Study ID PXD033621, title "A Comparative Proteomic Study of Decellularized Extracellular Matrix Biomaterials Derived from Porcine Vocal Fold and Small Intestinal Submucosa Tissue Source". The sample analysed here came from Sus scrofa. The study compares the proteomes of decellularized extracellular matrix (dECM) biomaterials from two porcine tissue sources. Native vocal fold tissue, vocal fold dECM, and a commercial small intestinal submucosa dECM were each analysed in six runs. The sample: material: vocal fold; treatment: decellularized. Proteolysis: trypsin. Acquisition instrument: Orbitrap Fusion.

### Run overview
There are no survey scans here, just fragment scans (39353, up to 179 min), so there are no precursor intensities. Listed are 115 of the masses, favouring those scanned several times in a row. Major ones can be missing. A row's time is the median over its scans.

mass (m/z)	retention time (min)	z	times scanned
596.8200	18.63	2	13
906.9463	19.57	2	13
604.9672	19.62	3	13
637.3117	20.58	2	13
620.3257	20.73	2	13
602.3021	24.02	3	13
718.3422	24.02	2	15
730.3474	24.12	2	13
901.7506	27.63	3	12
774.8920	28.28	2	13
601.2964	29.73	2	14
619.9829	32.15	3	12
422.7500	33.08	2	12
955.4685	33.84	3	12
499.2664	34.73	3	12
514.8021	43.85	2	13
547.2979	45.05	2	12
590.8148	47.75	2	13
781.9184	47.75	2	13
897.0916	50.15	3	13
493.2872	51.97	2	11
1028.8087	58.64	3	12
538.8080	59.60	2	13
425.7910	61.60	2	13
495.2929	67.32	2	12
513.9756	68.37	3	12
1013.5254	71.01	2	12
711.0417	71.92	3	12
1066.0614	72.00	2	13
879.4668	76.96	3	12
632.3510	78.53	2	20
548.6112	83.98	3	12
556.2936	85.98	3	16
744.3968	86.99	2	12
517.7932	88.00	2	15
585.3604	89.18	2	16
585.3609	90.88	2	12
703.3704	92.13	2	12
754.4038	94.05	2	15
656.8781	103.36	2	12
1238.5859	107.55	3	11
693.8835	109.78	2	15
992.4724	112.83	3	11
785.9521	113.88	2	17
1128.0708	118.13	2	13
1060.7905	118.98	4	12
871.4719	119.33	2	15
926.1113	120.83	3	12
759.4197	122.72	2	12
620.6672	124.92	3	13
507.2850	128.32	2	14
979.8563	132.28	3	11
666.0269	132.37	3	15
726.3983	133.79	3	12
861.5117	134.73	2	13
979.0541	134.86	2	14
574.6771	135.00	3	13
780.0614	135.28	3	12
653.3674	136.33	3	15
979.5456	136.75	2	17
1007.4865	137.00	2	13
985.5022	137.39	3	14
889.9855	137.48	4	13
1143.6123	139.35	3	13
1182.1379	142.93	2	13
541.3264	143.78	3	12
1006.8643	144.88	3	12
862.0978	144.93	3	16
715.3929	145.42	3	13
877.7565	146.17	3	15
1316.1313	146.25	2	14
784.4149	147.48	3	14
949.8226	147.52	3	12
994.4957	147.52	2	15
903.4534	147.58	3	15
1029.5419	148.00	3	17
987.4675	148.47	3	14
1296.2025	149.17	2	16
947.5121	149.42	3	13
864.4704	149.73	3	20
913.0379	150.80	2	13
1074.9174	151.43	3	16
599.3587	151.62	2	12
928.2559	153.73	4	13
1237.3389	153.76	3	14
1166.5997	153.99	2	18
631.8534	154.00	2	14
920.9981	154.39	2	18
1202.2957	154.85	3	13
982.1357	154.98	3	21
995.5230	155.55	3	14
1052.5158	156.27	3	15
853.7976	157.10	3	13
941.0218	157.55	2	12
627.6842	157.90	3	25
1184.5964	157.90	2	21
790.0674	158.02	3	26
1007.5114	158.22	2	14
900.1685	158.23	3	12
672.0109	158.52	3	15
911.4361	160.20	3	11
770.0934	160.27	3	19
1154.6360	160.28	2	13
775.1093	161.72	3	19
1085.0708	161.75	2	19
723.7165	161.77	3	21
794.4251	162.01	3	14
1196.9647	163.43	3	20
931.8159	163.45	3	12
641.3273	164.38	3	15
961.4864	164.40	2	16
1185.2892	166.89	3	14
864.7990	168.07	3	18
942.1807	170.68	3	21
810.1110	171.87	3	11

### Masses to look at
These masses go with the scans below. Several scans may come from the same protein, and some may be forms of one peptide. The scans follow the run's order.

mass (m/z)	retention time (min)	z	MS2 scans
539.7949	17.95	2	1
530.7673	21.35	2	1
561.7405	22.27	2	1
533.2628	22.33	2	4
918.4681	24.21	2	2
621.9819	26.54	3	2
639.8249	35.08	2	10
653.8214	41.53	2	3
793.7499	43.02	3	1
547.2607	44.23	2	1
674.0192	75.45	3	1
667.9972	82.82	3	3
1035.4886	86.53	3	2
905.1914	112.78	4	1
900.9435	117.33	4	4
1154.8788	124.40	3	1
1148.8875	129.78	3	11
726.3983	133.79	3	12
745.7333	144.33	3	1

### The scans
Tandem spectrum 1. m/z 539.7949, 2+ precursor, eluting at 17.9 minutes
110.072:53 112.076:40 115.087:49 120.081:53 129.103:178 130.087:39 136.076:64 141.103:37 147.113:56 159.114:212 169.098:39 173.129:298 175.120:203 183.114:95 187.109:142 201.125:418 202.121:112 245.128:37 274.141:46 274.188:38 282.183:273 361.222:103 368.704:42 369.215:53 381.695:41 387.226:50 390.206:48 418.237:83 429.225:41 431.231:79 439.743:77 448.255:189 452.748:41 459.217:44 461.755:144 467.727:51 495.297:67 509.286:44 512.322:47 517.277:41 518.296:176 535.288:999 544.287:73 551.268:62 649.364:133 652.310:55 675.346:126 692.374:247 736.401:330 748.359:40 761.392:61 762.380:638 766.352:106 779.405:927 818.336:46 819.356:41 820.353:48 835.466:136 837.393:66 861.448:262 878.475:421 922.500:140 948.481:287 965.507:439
Peptide call: ISVSR[Deamidated]SSSVR (prob. 0.90)
Source protein: Keratin 18 (KRT18, A0A4X1WBK2) (or a close relative)
Peak annotations: 159.114 int(SV-CO); 169.098 int(SV-H2O); 173.129 a2; 175.120 y1; 183.114 b2-H2O; 187.109 int(SV); 201.125 b2; 245.128 int(SR[Deamidated]); 274.141 int(SVS); 274.188 y2; 282.183 b3-H2O; 361.222 y3; 369.215 b4-H2O; 381.695 y7-NH3 2+; 387.226 b4; 390.206 y7 2+; 431.231 y4-NH3; 439.743 y8 2+; 448.255 y4; 517.277 y5-H2O; 535.288 y5; 675.346 y6-NH3; 692.374 y6; 761.392 y7-H2O; 762.380 y7-NH3; 779.405 y7; 861.448 y8-NH3; 878.475 y8; 948.481 y9-NH3; 965.507 y9

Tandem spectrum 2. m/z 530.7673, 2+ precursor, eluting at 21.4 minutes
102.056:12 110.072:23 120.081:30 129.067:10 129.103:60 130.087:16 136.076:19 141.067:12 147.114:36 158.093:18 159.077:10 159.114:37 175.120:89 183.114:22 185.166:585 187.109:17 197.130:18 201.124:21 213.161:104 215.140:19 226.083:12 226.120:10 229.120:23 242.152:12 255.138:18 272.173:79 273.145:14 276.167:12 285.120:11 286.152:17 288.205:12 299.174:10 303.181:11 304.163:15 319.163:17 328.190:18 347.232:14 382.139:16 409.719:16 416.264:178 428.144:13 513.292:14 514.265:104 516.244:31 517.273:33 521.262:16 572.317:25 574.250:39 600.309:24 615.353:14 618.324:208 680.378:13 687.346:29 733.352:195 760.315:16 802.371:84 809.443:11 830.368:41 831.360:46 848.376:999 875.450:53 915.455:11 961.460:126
Peptide call: VIDDTNVT[Formyl]R (prob. 0.85)
Source protein: Keratin 18 (KRT18, A0A4X1WBK2) (or a close relative)
Peak annotations: 158.093 y1-NH3; 175.120 y1; 185.166 a2; 201.124 int(ID-CO); 213.161 b2; 229.120 int(ID); 286.152 y2-H2O; 304.163 y2; 328.190 b3; 517.273 y4; 600.309 y5-H2O; 618.324 y5; 733.352 y6; 830.368 y7-H2O; 831.360 y7-NH3; 848.376 y7; 961.460 y8

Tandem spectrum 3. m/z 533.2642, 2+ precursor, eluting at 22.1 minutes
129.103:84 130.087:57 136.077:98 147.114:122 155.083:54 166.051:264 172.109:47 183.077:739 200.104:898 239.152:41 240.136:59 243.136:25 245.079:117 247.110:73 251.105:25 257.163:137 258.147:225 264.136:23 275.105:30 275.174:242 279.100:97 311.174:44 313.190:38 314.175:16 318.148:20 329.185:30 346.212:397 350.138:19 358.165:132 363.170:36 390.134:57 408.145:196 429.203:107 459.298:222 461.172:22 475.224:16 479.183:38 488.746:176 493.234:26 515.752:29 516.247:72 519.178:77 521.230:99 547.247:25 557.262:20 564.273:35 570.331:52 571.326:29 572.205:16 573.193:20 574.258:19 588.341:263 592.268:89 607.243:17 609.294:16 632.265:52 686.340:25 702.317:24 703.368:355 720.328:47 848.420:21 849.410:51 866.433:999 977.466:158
Peptide call: AQYDELAQK (prob. 0.99)
Source protein: Keratin 18 (KRT18, A0A4X1WBK2) (or a close relative)
Peak annotations: 129.103 y1-H2O; 130.087 y1-NH3; 136.077 imm(Y); 147.114 y1; 172.109 a2; 183.077 b2-NH3; 200.104 b2; 243.136 int(EL); 245.079 int(DE); 251.105 int(YD-CO); 257.163 y2-H2O; 258.147 y2-NH3; 275.174 y2; 279.100 int(YD); 313.190 int(LAQ); 314.175 int(ELA); 329.185 y3-NH3; 346.212 y3; 358.165 int(DEL); 363.170 b3; 390.134 int(YDE-H2O); 408.145 int(YDE); 429.203 int(DELA); 459.298 y4; 461.172 b4-NH3; 488.746 y8-H2O 2+; 521.230 int(YDEL); 570.331 y5-H2O; 588.341 y5; 607.243 b5; 686.340 y6-NH3; 702.317 b6-H2O; 703.368 y6; 720.328 b6; 848.420 y7-H2O; 849.410 y7-NH3; 866.433 y7; 977.466 y8-NH3

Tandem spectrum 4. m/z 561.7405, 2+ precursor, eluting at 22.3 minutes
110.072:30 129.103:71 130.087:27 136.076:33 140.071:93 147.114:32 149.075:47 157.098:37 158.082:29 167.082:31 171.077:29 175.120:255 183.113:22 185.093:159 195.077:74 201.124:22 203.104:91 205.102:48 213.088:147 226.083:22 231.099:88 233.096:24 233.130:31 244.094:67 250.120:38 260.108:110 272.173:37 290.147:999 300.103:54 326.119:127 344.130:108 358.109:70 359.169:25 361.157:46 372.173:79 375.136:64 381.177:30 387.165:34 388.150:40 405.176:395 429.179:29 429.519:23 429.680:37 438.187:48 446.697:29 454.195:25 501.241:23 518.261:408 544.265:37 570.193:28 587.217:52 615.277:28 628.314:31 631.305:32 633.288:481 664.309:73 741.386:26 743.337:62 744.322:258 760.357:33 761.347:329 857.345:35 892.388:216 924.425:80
Peptide call: ETMQDLN[Deamidated]DR (prob. 0.99)
Source protein: Keratin 18 (KRT18, A0A4X1WBK2) (or a close relative)
Peak annotations: 175.120 y1; 203.104 a2; 205.102 int(TM-CO); 213.088 b2-H2O; 231.099 b2; 233.096 int(TM); 244.094 int(QD); 260.108 int(MQ); 290.147 y2; 344.130 b3-H2O; 361.157 int(TMQ); 372.173 y6-H2O 2+; 375.136 int(MQD); 381.177 y6 2+; 387.165 y3-H2O; 388.150 y3-NH3; 405.176 y3; 438.187 y7-NH3 2+; 446.697 y7 2+; 518.261 y4; 587.217 b5-H2O; 615.277 y5-H2O; 633.288 y5; 743.337 y6-H2O; 744.322 y6-NH3; 761.347 y6; 892.388 y7

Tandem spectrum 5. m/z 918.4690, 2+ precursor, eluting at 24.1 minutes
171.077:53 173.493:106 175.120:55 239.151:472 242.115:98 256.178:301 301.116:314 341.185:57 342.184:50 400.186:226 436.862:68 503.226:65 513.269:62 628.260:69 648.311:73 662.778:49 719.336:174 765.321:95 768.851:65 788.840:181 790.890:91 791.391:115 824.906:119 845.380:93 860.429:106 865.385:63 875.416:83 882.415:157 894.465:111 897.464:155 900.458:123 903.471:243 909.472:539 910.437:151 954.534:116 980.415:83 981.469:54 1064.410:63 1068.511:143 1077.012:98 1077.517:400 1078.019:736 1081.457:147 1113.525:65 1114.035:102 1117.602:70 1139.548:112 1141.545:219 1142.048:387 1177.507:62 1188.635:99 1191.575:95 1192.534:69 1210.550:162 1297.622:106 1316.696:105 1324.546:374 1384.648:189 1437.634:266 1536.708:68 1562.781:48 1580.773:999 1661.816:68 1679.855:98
Peptide call: VRPVSSAASVYAGAGGSGSR (prob. 0.99)
Source protein: Keratin 18 (KRT18, A0A4X1WBK2) (or a close relative)
Peak annotations: 175.120 y1; 239.151 b2-NH3; 256.178 b2; 503.226 y6-NH3; 513.269 int(PVSSAA); 648.311 y8; 719.336 y9; 790.890 y18 2+; 791.391 y18 2+ isotope; 860.429 y19-NH3 2+; 865.385 y10-NH3; 882.415 y10; 909.472 precursor-H2O 2+; 954.534 b10; 981.469 y11; 1068.511 y12; 1117.602 b11; 1139.548 y13; 1188.635 b12; 1297.622 y15; 1316.696 b14; 1384.648 y16; 1562.781 y18-H2O; 1580.773 y18; 1661.816 b19

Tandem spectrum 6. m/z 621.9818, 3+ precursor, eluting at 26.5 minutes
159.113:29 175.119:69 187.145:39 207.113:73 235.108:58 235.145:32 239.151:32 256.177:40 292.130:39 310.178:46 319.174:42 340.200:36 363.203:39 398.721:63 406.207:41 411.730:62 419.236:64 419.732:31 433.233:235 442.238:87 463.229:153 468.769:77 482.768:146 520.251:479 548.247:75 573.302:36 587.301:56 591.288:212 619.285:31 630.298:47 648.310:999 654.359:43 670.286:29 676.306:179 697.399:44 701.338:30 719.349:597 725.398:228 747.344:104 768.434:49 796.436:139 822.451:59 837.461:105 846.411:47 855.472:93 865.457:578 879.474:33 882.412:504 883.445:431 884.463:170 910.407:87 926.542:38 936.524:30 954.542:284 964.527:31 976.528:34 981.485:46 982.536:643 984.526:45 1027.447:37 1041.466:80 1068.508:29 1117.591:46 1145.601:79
Peptide call: VRPVS[Formyl]SAASVYAGAGGSGSR (prob. 0.45); alternatively VRPVSS[Formyl]AASVYAGAGGSGSR (prob. 0.45)
Source protein: Keratin 18 (KRT18, A0A4X1WBK2) (or a close relative)
Peak annotations for the first candidate: 175.119 y1; 207.113 int(YA-CO); 235.108 int(YA); 239.151 b2-NH3; 256.177 b2; 292.130 int(YAG); 319.174 y3; 363.203 b7 2+; 398.721 b8 2+; 406.207 y4; 433.233 b9-H2O 2+; 442.238 b9 2+; 463.229 y5; 482.768 b10-H2O 2+; 520.251 y6; 573.302 b11 2+; 591.288 y7; 630.298 y8-H2O; 648.310 y8; 654.359 b6; 697.399 a7; 701.338 y9-H2O; 719.349 y9; 725.398 b7; 796.436 b8; 865.457 b9-H2O; 882.412 y10; 954.542 a10; 964.527 b10-H2O; 981.485 y11; 982.536 b10; 1068.508 y12; 1145.601 b11

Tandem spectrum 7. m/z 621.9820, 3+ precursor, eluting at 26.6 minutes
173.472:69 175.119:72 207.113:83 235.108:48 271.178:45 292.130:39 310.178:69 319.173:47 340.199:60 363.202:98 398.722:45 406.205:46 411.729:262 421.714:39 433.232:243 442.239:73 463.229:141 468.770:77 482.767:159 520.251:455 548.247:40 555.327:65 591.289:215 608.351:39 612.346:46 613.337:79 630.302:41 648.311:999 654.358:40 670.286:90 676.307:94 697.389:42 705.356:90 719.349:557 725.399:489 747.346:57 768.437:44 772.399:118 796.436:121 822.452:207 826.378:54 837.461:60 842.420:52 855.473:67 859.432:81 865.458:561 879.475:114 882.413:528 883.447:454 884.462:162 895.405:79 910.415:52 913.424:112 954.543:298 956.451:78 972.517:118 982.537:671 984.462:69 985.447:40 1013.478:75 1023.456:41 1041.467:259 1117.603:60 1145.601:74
Against scan 5, this peptide measures about 28.00 Da heavier. Recurring here: scan 5's y1, y8, y9 and y10. Shifted by that mass: that scan's b10 to 982.537, b11 to 1145.601.
Peptide call: [Formyl]-VRPVSSAASVYAGAGGSGSR (prob. 0.50); alternatively VRPVS[Formyl]SAASVYAGAGGSGSR (prob. 0.20); alternatively VRPVSS[Formyl]AASVYAGAGGSGSR (prob. 0.20)
Source protein: Keratin 18 (KRT18, A0A4X1WBK2) (or a close relative)
Peak annotations for the first candidate: 175.119 y1; 207.113 int(YA-CO); 235.108 int(YA); 292.130 int(YAG); 319.173 y3; 363.202 b7 2+; 398.722 b8 2+; 406.205 y4; 433.232 b9-H2O 2+; 442.239 b9 2+; 463.229 y5; 482.767 b10-H2O 2+; 520.251 y6; 591.289 y7; 630.302 y8-H2O; 648.311 y8; 654.358 b6; 719.349 y9; 725.399 b7; 768.437 a8; 796.436 b8; 865.458 b9-H2O; 882.413 y10; 954.543 a10; 982.537 b10; 1117.603 a11; 1145.601 b11

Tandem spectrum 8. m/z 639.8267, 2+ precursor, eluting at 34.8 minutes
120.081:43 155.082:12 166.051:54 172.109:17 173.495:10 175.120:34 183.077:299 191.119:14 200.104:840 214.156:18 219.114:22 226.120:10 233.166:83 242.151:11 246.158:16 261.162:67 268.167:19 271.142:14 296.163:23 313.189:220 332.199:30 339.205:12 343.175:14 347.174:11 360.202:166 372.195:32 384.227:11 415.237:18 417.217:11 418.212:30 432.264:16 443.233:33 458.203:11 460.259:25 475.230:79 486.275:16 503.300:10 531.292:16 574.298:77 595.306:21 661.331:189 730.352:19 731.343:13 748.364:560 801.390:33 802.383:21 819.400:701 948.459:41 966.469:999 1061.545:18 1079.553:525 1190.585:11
Peptide call: AQIFASSVDNAR (prob. 0.99)
Source protein: Keratin 18 (KRT18, A0A4X1WBK2) (or a close relative)
Peak annotations: 120.081 imm(F); 172.109 a2; 175.120 y1; 183.077 b2-NH3; 191.119 int(FA-CO); 200.104 b2; 214.156 int(QI-CO); 219.114 int(FA); 233.166 int(IF-CO); 242.151 int(QI); 246.158 y2; 261.162 int(IF); 296.163 b3-NH3; 313.189 b3; 332.199 int(IFA); 343.175 y3-NH3; 360.202 y3; 432.264 a4; 443.233 b4-NH3; 458.203 y4-NH3; 460.259 b4; 475.230 y4; 503.300 a5; 531.292 b5; 574.298 y5; 595.306 y11-H2O 2+; 661.331 y6; 730.352 y7-H2O; 731.343 y7-NH3; 748.364 y7; 801.390 y8-H2O; 819.400 y8; 948.459 y9-H2O; 966.469 y9; 1061.545 y10-H2O; 1079.553 y10; 1190.585 y11-NH3

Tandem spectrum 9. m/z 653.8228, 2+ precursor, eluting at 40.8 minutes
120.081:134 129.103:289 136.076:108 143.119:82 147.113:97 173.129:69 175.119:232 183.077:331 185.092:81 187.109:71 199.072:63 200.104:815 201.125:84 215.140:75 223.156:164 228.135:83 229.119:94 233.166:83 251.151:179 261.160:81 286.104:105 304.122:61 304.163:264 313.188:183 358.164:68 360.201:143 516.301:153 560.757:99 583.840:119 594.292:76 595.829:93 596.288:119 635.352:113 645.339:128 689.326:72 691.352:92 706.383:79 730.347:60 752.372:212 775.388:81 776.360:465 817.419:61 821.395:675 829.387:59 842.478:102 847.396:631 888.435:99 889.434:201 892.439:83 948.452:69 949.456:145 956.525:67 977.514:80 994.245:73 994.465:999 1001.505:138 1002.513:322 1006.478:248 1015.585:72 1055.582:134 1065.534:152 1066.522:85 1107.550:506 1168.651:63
Relative to scan 8, this peptide measures about 27.99 Da heavier. The peaks in common include scan 8's b2, b3, y1 and y3. Shifted by that mass: scan 8's y6 to 689.326, y7 to 776.360, y8 to 847.396, y9 to 994.465, y10 to 1107.550.
Peptide call: AQIFASS[Formyl]VDNAR (prob. 0.85)
Source protein: Keratin 18 (KRT18, A0A4X1WBK2) (or a close relative)
Peak annotations: 120.081 imm(F); 175.119 y1; 183.077 b2-NH3; 200.104 b2; 233.166 int(IF-CO); 261.160 int(IF); 313.188 b3; 360.201 y3; 689.326 y6; 776.360 y7; 829.387 y8-H2O; 847.396 y8; 994.465 y9; 1107.550 y10

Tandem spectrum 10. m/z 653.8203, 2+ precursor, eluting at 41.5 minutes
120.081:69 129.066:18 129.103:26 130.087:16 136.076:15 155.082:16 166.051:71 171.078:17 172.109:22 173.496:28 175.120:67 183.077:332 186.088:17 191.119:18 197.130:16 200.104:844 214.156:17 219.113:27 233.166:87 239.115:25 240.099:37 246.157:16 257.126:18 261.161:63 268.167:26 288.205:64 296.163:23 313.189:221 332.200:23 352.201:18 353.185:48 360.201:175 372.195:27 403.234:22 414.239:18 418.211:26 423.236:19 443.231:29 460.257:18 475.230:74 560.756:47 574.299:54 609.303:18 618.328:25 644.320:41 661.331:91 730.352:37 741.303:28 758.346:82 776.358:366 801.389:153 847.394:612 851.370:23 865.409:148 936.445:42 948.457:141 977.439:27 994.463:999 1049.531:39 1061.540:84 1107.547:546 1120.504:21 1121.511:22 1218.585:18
Same precursor as scan 9. A modification may sit on another residue here, which would move the fragments between the two sites. Shared peaks include scan 9's b2, b3, y1, y3, y7, y8, y9 and y10.
Peptide call: AQIFAS[Formyl]SVDNAR (prob. 0.80); alternatively AQIFASS[Formyl]VDNAR (prob. 0.05)
Source protein: Keratin 18 (KRT18, A0A4X1WBK2) (or a close relative)
Peak annotations for the first candidate: 120.081 imm(F); 172.109 a2; 175.120 y1; 183.077 b2-NH3; 186.088 int(NA); 191.119 int(FA-CO); 200.104 b2; 219.113 int(FA); 233.166 int(IF-CO); 246.157 y2; 261.161 int(IF); 296.163 b3-NH3; 313.189 b3; 332.200 int(IFA); 360.201 y3; 443.231 b4-NH3; 460.257 b4; 475.230 y4; 574.299 y5; 609.303 y11-H2O 2+; 661.331 y6; 758.346 y7-H2O; 776.358 y7; 847.394 y8; 977.439 y9-NH3; 994.463 y9; 1107.547 y10; 1218.585 y11-NH3

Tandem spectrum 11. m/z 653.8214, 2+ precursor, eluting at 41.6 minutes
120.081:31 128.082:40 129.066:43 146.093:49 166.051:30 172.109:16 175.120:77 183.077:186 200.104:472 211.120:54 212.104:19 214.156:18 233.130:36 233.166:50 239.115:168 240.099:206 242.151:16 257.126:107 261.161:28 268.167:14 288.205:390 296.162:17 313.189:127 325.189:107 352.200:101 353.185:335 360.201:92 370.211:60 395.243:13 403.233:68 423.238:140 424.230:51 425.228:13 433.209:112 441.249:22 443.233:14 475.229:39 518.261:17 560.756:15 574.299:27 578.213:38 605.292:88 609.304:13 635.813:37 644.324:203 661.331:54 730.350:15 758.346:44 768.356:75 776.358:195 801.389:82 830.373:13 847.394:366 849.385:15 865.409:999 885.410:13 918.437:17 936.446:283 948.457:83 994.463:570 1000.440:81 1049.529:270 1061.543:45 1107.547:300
Same precursor as scan 9. A modification may sit on another residue here, which would move the fragments between the two sites. The peaks in common include scan 9's b2, b3, y1, y3, y7, y8, y9 and y10.
Peptide call: AQIFAS[Formyl]SVDNAR (prob. 0.90)
Source protein: Keratin 18 (KRT18, A0A4X1WBK2) (or a close relative)
Peak annotations: 120.081 imm(F); 172.109 a2; 175.120 y1; 183.077 b2-NH3; 200.104 b2; 296.162 b3-NH3; 313.189 b3; 360.201 y3; 443.233 b4-NH3; 475.229 y4; 574.299 y5; 609.304 y11-H2O 2+; 661.331 y6; 758.346 y7-H2O; 776.358 y7; 830.373 y8-NH3; 847.394 y8; 994.463 y9; 1107.547 y10
Likely co-fragmented peptide: QQLAPYSDDLR [z=2] - 257.126 b2; 288.205 y2; 370.211 b3; 403.233 y3; 441.249 b4; 518.261 y4; 605.292 y5; 768.356 y6; 865.409 y7; 936.446 y8; 1049.529 y9

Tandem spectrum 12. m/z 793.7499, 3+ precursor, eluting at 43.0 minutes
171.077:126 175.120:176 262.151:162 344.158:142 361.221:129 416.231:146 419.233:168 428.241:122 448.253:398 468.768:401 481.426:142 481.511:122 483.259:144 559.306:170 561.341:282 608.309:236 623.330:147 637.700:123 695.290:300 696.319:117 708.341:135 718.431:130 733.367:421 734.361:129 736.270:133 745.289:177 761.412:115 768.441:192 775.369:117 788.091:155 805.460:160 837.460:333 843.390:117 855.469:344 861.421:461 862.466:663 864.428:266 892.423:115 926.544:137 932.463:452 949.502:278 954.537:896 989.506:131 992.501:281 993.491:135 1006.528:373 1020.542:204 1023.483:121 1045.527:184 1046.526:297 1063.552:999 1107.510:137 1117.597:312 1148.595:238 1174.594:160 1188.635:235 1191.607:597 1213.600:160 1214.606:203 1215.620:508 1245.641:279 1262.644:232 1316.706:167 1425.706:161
Against scan 5, this peptide measures about 543.30 Da heavier. Recurring here: that scan's b10, b11, b12, b14 and y1. Moved by the same mass: scan 5's y8 to 1191.607 (y13 here), y9 to 1262.644 (y14 here), y10 to 1425.706 (y15 here).
Peptide call: VRPVSSAASVYAGAGGSGSR[Deamidated]ISVSR (prob. 0.90)
Source protein: Keratin 18 (KRT18, A0A4X1WBK2) (or a close relative)
Peak annotations: 175.120 y1; 262.151 y2; 361.221 y3; 419.233 b9-H2O 2+; 428.241 b9 2+; 448.253 y4; 468.768 b10-H2O 2+; 559.306 b11 2+; 561.341 y5; 623.330 b13 2+; 718.431 y6; 768.441 b8; 788.091 precursor-NH3 3+; 805.460 y7; 837.460 b9-H2O; 855.469 b9; 862.466 y8; 926.544 a10; 932.463 y9-NH3; 949.502 y9; 954.537 b10; 989.506 y10-NH3; 1006.528 y10; 1045.527 y11-H2O; 1046.526 y11-NH3; 1063.552 y11; 1117.597 b11; 1174.594 y13-NH3; 1188.635 b12; 1191.607 y13; 1245.641 b13; 1262.644 y14; 1316.706 b14; 1425.706 y15

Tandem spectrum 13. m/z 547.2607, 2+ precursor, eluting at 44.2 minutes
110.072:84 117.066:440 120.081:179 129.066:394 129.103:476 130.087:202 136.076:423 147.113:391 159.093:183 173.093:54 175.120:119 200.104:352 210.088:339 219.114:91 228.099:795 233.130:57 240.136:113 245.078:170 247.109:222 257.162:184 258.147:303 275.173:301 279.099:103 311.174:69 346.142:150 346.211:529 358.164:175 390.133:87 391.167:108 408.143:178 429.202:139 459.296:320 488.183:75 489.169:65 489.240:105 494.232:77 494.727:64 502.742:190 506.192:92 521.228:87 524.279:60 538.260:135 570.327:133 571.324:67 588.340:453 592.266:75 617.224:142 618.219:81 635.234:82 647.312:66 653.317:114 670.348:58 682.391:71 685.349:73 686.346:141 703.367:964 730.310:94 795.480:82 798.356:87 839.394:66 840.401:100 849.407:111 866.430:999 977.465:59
Compared with scan 3, this peptide measures about 27.99 Da heavier. Recurring here: that scan's y1, y2, y3, y4, y5, y6 and y7. Moved by the same mass: scan 3's b2 to 228.099, b3 to 391.167, b5 to 635.234.
Peptide call: [Formyl]-AQYDELAQK (prob. 0.90)
Source protein: Keratin 18 (KRT18, A0A4X1WBK2) (or a close relative)
Peak annotations: 129.103 y1-H2O; 130.087 y1-NH3; 136.076 imm(Y); 147.113 y1; 200.104 a2; 210.088 b2-H2O; 228.099 b2; 245.078 int(DE); 257.162 y2-H2O; 258.147 y2-NH3; 275.173 y2; 279.099 int(YD); 346.211 y3; 358.164 int(DEL); 390.133 int(YDE-H2O); 391.167 b3; 408.143 int(YDE); 429.202 int(DELA); 459.296 y4; 488.183 b4-H2O; 489.169 b4-NH3; 489.240 y8-NH3 2+; 506.192 b4; 521.228 int(YDEL); 538.260 precursor-H2O 2+; 570.327 y5-H2O; 588.340 y5; 617.224 b5-H2O; 635.234 b5; 685.349 y6-H2O; 686.346 y6-NH3; 703.367 y6; 730.310 b6-H2O; 849.407 y7-NH3; 866.430 y7; 977.465 y8-NH3

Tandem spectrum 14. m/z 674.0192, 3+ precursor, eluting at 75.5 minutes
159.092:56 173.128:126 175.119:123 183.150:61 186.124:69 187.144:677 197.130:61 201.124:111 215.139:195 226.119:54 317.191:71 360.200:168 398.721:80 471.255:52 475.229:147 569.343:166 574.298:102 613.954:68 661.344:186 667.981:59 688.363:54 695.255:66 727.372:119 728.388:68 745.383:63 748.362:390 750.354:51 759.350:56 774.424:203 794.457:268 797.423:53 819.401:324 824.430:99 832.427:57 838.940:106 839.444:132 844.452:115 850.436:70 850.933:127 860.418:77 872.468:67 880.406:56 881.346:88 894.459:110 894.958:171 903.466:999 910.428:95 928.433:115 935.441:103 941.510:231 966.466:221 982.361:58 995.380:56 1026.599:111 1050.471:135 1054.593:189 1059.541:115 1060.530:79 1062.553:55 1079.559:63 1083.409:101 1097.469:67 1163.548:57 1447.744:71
Compared with scan 8, the neutral mass is about 741.40 Da heavier. The peaks in common include scan 8's y1, y3, y4, y5, y7, y8, y9 and y10. Shifted by that mass: that scan's b2 to 941.510 (b8 here), b3 to 1054.593 (b9 here).
Peptide call: TIEELRAQIFASSVDNAR (prob. 0.99)
Source protein: Keratin 18 (KRT18, A0A4X1WBK2) (or a close relative)
Peak annotations: 175.119 y1; 187.144 a2; 197.130 b2-H2O; 215.139 b2; 360.200 y3; 398.721 b7-NH3 2+; 471.255 b8 2+; 475.229 y4; 574.298 y5; 748.362 y7; 774.424 y14 2+; 819.401 y8; 838.940 y15 2+; 839.444 y15 2+ isotope; 894.459 y16-H2O 2+; 894.958 y16-NH3 2+; 903.466 y16 2+; 941.510 b8; 966.466 y9; 1026.599 a9; 1054.593 b9; 1079.559 y10

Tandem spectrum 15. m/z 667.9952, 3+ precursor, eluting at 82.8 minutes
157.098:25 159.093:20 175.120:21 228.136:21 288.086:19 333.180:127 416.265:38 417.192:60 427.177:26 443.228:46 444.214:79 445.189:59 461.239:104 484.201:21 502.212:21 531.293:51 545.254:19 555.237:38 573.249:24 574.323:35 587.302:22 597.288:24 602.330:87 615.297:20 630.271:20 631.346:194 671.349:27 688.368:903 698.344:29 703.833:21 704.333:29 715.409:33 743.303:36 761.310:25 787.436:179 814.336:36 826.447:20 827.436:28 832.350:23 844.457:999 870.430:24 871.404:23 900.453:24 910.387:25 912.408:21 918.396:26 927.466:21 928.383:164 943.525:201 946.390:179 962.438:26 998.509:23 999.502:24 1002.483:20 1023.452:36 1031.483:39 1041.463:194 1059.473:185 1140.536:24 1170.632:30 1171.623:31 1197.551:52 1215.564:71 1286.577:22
Peptide call: GGSGWGAGMAGGLVGVGGIQGEK (prob. 0.90)
Source protein: Keratin 18 (KRT18, A0A4X1WBK2) (or a close relative)
Peak annotations: 157.098 int(VG); 159.093 imm(W); 228.136 int(GGL); 333.180 y3; 417.192 a5; 427.177 b5-H2O; 443.228 y4-H2O; 444.214 y4-NH3; 445.189 b5; 461.239 y4; 484.201 b6-H2O; 502.212 b6; 545.254 a7; 555.237 b7-H2O; 573.249 b7; 574.323 y5; 630.271 b8; 631.346 y6; 671.349 y7-NH3; 688.368 y7; 743.303 b9-H2O; 761.310 b9; 787.436 y8; 814.336 b10-H2O; 826.447 y9-H2O; 827.436 y9-NH3; 832.350 b10; 844.457 y9; 918.396 a12; 928.383 b12-H2O; 943.525 y10; 946.390 b12; 1031.483 a13; 1041.463 b13-H2O; 1059.473 b13; 1140.536 b14-H2O; 1197.551 b15-H2O; 1215.564 b15

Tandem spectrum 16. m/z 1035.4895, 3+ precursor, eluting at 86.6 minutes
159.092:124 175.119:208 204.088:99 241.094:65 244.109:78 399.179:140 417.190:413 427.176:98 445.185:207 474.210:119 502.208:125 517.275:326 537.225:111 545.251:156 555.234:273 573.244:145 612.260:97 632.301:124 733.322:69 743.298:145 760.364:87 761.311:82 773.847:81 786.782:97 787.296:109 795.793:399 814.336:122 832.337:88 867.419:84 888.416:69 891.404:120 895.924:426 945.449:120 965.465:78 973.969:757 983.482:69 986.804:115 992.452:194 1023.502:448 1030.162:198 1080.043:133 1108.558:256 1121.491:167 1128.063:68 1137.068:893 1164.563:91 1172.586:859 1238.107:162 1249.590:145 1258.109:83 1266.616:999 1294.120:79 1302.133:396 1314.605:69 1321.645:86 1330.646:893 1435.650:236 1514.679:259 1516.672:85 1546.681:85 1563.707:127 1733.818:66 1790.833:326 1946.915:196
Against scan 15, the neutral mass is about 1102.48 Da heavier. The peaks in common include scan 15's b5, b6, b7, b9 and b10. Shifted by that mass: that scan's y3 to 1435.650 (y12 here), y4 to 1563.707 (y13 here), y6 to 1733.818 (y15 here), y7 to 1790.833 (y16 here), y9 to 1946.915 (y18 here).
Peptide call: GGSGWGAGMAGGLVGVGGIQGEKETMQDLNDR (prob. 0.99)
Source protein: Keratin 18 (KRT18, A0A4X1WBK2) (or a close relative)
Peak annotations: 159.092 imm(W); 175.119 y1; 241.094 b4-H2O; 244.109 int(GW); 417.190 a5; 427.176 b5-H2O; 445.185 b5; 474.210 a6; 502.208 b6; 517.275 y4; 545.251 a7; 555.234 b7-H2O; 573.244 b7; 612.260 b8-H2O; 632.301 y5; 743.298 b9-H2O; 760.364 y6; 761.311 b9; 773.847 y13-NH3 2+; 814.336 b10-H2O; 832.337 b10; 867.419 y15 2+; 891.404 y7; 895.924 y16 2+; 945.449 y17 2+; 965.465 y18-NH3 2+; 973.969 y18 2+; 983.482 b23-H2O 2+; 992.452 y8; 1023.502 y19 2+; 1080.043 y20 2+; 1108.558 y21 2+; 1121.491 y9; 1128.063 y22-H2O 2+; 1137.068 y22 2+; 1172.586 y23 2+; 1238.107 y24 2+; 1249.590 y10; 1258.109 y25-NH3 2+; 1266.616 y25 2+; 1302.133 y26 2+; 1321.645 y27-H2O 2+; 1330.646 y27 2+; 1435.650 y12; 1546.681 y13-NH3; 1563.707 y13; 1733.818 y15; 1790.833 y16; 1946.915 y18

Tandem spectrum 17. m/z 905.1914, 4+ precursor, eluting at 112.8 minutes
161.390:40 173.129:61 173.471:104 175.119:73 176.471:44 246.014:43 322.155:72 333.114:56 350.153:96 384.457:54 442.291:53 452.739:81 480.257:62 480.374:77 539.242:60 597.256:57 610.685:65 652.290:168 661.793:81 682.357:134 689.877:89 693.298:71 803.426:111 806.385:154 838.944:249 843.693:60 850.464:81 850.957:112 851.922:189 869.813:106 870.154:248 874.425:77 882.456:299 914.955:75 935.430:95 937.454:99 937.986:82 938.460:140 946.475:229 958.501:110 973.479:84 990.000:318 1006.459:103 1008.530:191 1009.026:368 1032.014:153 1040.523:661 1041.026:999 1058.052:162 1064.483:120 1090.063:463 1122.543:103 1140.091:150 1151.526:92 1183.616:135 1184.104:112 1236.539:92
Peptide call: YWSQQIEESTSVVTSQSAEIGAAEM[Oxidation]TLTELRR isolated at M+1 (prob. 0.90)
Source protein: Keratin 18 (KRT18, A0A4X1WBK2) (or a close relative)
Peak annotations: 175.119 y1; 322.155 a2; 350.153 b2; 682.357 y12 2+; 693.298 b5; 803.426 y14 2+; 806.385 b6; 838.944 y15 2+; 882.456 y16 2+; 935.430 b7; 937.986 y17-NH3 2+; 946.475 y17 2+; 990.000 y18 2+; 1008.530 y19-CH4SO 2+; 1009.026 y19-CH4SO 2+ isotope; 1032.014 y19-NH3 2+; 1040.523 y19 2+; 1041.026 y19 2+ isotope; 1064.483 b8; 1090.063 y20 2+

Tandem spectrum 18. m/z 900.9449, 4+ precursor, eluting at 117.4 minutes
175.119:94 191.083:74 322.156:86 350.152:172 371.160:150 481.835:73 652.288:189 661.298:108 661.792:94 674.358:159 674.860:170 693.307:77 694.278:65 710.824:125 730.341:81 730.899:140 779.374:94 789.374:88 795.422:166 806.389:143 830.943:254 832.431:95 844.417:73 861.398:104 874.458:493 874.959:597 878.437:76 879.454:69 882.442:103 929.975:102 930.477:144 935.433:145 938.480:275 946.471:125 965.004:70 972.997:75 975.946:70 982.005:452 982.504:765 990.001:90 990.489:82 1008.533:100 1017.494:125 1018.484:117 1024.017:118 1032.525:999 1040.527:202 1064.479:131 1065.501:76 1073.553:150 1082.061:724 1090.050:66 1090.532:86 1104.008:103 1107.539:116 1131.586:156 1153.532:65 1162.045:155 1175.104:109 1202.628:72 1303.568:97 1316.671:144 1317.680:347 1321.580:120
Peptide call: YWSQQIEESTSVVTSQSAEIGAAEMTLTELRR (prob. 0.99)
Source protein: Keratin 18 (KRT18, A0A4X1WBK2) (or a close relative)
Peak annotations: 175.119 y1; 322.156 a2; 350.152 b2; 674.358 y12 2+; 674.860 y12 2+ isotope; 693.307 b5; 730.899 y13 2+; 795.422 y14 2+; 806.389 b6; 830.943 y15 2+; 874.458 y16 2+; 874.959 y16 2+ isotope; 929.975 y17-NH3 2+; 930.477 y17-NH3 2+ isotope; 935.433 b7; 938.480 y17 2+; 972.997 y18-H2O 2+; 982.005 y18 2+; 982.504 y18 2+ isotope; 1024.017 y19-NH3 2+; 1032.525 y19 2+; 1064.479 b8; 1073.553 y20-NH3 2+; 1082.061 y20 2+; 1131.586 y21 2+; 1175.104 y22 2+; 1202.628 y10-NH3; 1321.580 b11-H2O

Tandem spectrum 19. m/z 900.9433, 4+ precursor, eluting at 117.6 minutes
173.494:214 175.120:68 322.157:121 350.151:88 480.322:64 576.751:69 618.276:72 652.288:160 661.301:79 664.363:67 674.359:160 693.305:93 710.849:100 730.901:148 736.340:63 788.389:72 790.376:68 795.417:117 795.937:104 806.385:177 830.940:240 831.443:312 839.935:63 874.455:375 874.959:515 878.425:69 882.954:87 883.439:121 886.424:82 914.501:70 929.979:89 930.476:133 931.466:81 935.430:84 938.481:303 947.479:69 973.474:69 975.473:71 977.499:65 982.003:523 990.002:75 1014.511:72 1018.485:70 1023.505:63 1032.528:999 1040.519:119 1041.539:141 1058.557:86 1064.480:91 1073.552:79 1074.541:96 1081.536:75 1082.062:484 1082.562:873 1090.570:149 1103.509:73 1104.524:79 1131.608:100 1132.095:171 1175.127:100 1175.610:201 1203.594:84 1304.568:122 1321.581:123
The same precursor as scan 18 and at about the same time. The peaks in common include scan 18's y13 2+, y14 2+, y15 2+, y16 2+, y17 2+, y18 2+, y19 2+ and y20 2+.
Peptide call: YWSQQIEESTSVVTSQSAEIGAAEMTLTELRR (prob. 0.99)
Source protein: Keratin 18 (KRT18, A0A4X1WBK2) (or a close relative)
Peak annotations: 175.120 y1; 322.157 a2; 350.151 b2; 674.359 y12 2+; 693.305 b5; 730.901 y13 2+; 795.417 y14 2+; 806.385 b6; 830.940 y15 2+; 831.443 y15 2+ isotope; 874.455 y16 2+; 874.959 y16 2+ isotope; 929.979 y17-NH3 2+; 930.476 y17-NH3 2+ isotope; 935.430 b7; 938.481 y17 2+; 982.003 y18 2+; 1032.528 y19 2+; 1064.480 b8; 1073.552 y20-NH3 2+; 1082.062 y20 2+; 1082.562 y20 2+ isotope; 1321.581 b11-H2O

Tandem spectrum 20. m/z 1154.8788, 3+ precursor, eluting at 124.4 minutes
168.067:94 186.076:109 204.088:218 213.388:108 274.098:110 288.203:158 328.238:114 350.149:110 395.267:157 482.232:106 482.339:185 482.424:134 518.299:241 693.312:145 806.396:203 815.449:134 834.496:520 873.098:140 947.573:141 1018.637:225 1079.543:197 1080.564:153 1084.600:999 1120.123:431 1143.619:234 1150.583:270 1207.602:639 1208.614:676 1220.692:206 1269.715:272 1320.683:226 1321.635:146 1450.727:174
Peptide call: YWSQQIEESTSVVTSQ[Deamidated]SAEIGAAEM[Oxidation]TLTELR isolated at M+1 (prob. 0.70); alternatively YWSQQIEESTSVVTSQSAEIGAAEM[Oxidation]TLTELR isolated at M+2 (prob. 0.15)
Source protein: Keratin 18 (KRT18, A0A4X1WBK2) (or a close relative)
Peak annotations for the first candidate: 288.203 y2; 350.149 b2; 518.299 y4; 693.312 b5; 806.396 b6; 1079.543 y9; 1150.583 y10; 1207.602 y11; 1208.614 y11 isotope; 1320.683 y12

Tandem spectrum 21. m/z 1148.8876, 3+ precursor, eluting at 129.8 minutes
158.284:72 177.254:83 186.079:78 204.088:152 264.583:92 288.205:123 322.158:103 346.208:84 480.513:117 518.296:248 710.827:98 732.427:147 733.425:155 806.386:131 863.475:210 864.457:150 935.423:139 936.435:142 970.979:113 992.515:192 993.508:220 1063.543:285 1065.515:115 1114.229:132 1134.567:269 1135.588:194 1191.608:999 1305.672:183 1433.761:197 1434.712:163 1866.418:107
Peptide call: YWSQQIEESTSVVTSQSAEIGAAEMTLTELR (prob. 0.90)
Source protein: Keratin 18 (KRT18, A0A4X1WBK2) (or a close relative)
Peak annotations: 288.205 y2; 322.158 a2; 518.296 y4; 732.427 y6; 806.386 b6; 863.475 y7; 935.423 b7; 992.515 y8; 1063.543 y9; 1191.608 y11

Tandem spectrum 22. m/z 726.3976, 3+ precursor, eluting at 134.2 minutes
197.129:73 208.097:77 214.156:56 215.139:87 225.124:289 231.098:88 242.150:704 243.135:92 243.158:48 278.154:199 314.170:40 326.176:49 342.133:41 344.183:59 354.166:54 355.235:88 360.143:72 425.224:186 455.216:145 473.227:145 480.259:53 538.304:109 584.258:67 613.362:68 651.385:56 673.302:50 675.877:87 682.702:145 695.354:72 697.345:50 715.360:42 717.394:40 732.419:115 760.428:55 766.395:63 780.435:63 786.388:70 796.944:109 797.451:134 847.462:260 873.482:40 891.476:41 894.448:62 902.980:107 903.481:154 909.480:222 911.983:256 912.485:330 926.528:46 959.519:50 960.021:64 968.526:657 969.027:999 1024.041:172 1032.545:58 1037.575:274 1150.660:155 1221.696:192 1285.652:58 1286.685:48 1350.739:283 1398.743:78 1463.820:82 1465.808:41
Peptide call: LQLETEIEALKEELLFMK (prob. 0.99)
Source protein: Keratin 18 (KRT18, A0A4X1WBK2) (or a close relative)
Peak annotations: 214.156 a2; 215.139 int(LE-CO); 225.124 b2-NH3; 231.098 int(ET); 242.150 b2; 243.135 int(LE); 278.154 y2; 314.170 int(IEA); 342.133 int(ETE-H2O); 344.183 int(LET); 355.235 b3; 360.143 int(ETE); 425.224 y3; 473.227 int(LETE); 538.304 y4; 651.385 y5; 675.877 y11 2+; 697.345 b6-NH3; 732.419 y12 2+; 780.435 y6; 796.944 y13 2+; 797.451 y13 2+ isotope; 847.462 y14 2+; 891.476 y7-H2O; 902.980 y15-H2O 2+; 903.481 y15-H2O 2+ isotope; 909.480 y7; 911.983 y15 2+; 912.485 y15 2+ isotope; 959.519 y16-H2O 2+; 960.021 y16-NH3 2+; 968.526 y16 2+; 969.027 y16 2+ isotope; 1024.041 y17-NH3 2+; 1032.545 y17 2+; 1037.575 y8; 1150.660 y9; 1221.696 y10; 1350.739 y11; 1463.820 y12

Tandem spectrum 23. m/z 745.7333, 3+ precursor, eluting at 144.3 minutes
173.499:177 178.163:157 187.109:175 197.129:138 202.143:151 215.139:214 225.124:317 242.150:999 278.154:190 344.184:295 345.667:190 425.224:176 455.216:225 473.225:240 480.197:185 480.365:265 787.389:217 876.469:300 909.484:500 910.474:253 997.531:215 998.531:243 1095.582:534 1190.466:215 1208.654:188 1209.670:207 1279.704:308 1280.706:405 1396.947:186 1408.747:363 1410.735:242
Compared with scan 22, this peptide measures about 58.01 Da heavier. The peaks in common include scan 22's b2, y2, y3 and y7. Shifted by that mass, divided by the ion's charge: scan 22's y8 to 1095.582, y9 to 1208.654, y10 to 1279.704, y11 to 1408.747, y14 2+ to 876.469.
Peptide call: LQLETEIEALK[Carboxymethyl]EELLFMK (prob. 0.75)
Source protein: Keratin 18 (KRT18, A0A4X1WBK2) (or a close relative), if the peptide is right
Peak annotations: 225.124 b2-NH3; 242.150 b2; 278.154 y2; 344.184 int(LET); 425.224 y3; 473.225 int(LETE); 876.469 y14 2+; 909.484 y7; 997.531 y16 2+; 1095.582 y8; 1208.654 y9; 1279.704 y10; 1280.706 y10 isotope; 1408.747 y11

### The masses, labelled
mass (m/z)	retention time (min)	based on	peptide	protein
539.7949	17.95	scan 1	ISVSR[Deamidated]SSSVR	KRT18 (or a close relative)
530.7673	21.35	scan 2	VIDDTNVT[Formyl]R	KRT18 (or a close relative)
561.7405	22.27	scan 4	ETMQDLN[Deamidated]DR	KRT18 (or a close relative)
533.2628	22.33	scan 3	AQYDELAQK	KRT18 (or a close relative)
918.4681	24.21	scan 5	VRPVSSAASVYAGAGGSGSR	KRT18 (or a close relative)
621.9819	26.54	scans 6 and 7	[Formyl]-VRPVSSAASVYAGAGGSGSR (site uncertain)	KRT18 (or a close relative)
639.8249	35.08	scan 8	AQIFASSVDNAR	KRT18 (or a close relative)
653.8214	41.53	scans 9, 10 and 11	AQIFAS[Formyl]SVDNAR	KRT18 (or a close relative)
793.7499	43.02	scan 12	VRPVSSAASVYAGAGGSGSR[Deamidated]ISVSR	KRT18 (or a close relative)
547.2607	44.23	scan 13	[Formyl]-AQYDELAQK	KRT18 (or a close relative)
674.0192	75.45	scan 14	TIEELRAQIFASSVDNAR	KRT18 (or a close relative)
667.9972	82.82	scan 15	GGSGWGAGMAGGLVGVGGIQGEK	KRT18 (or a close relative)
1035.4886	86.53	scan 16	GGSGWGAGMAGGLVGVGGIQGEKETMQDLNDR	KRT18 (or a close relative)
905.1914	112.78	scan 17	YWSQQIEESTSVVTSQSAEIGAAEM[Oxidation]TLTELRR isolated at M+1	KRT18 (or a close relative)
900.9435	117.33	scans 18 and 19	YWSQQIEESTSVVTSQSAEIGAAEMTLTELRR	KRT18 (or a close relative)
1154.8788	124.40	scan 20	YWSQQIEESTSVVTSQ[Deamidated]SAEIGAAEM[Oxidation]TLTELR isolated at M+1 (uncertain)	KRT18 (or a close relative)
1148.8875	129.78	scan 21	YWSQQIEESTSVVTSQSAEIGAAEMTLTELR	KRT18 (or a close relative)
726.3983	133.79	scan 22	LQLETEIEALKEELLFMK	KRT18 (or a close relative)
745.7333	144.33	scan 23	LQLETEIEALK[Carboxymethyl]EELLFMK (uncertain)	KRT18 (or a close relative), if the peptide is right

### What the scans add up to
- Scans 1, 2, 3, 4, 5, 6, 7, 8, 9, 10, 11, 12, 13, 14, 15, 16, 17, 18, 19, 20, 21 and 22: 13 peptides of Keratin 18 (KRT18, A0A4X1WBK2). These scans cover residues 22-83, 125-142, 181-207, 247-255 and 263-294 of its 423 residues. Scan 23 may belong here too.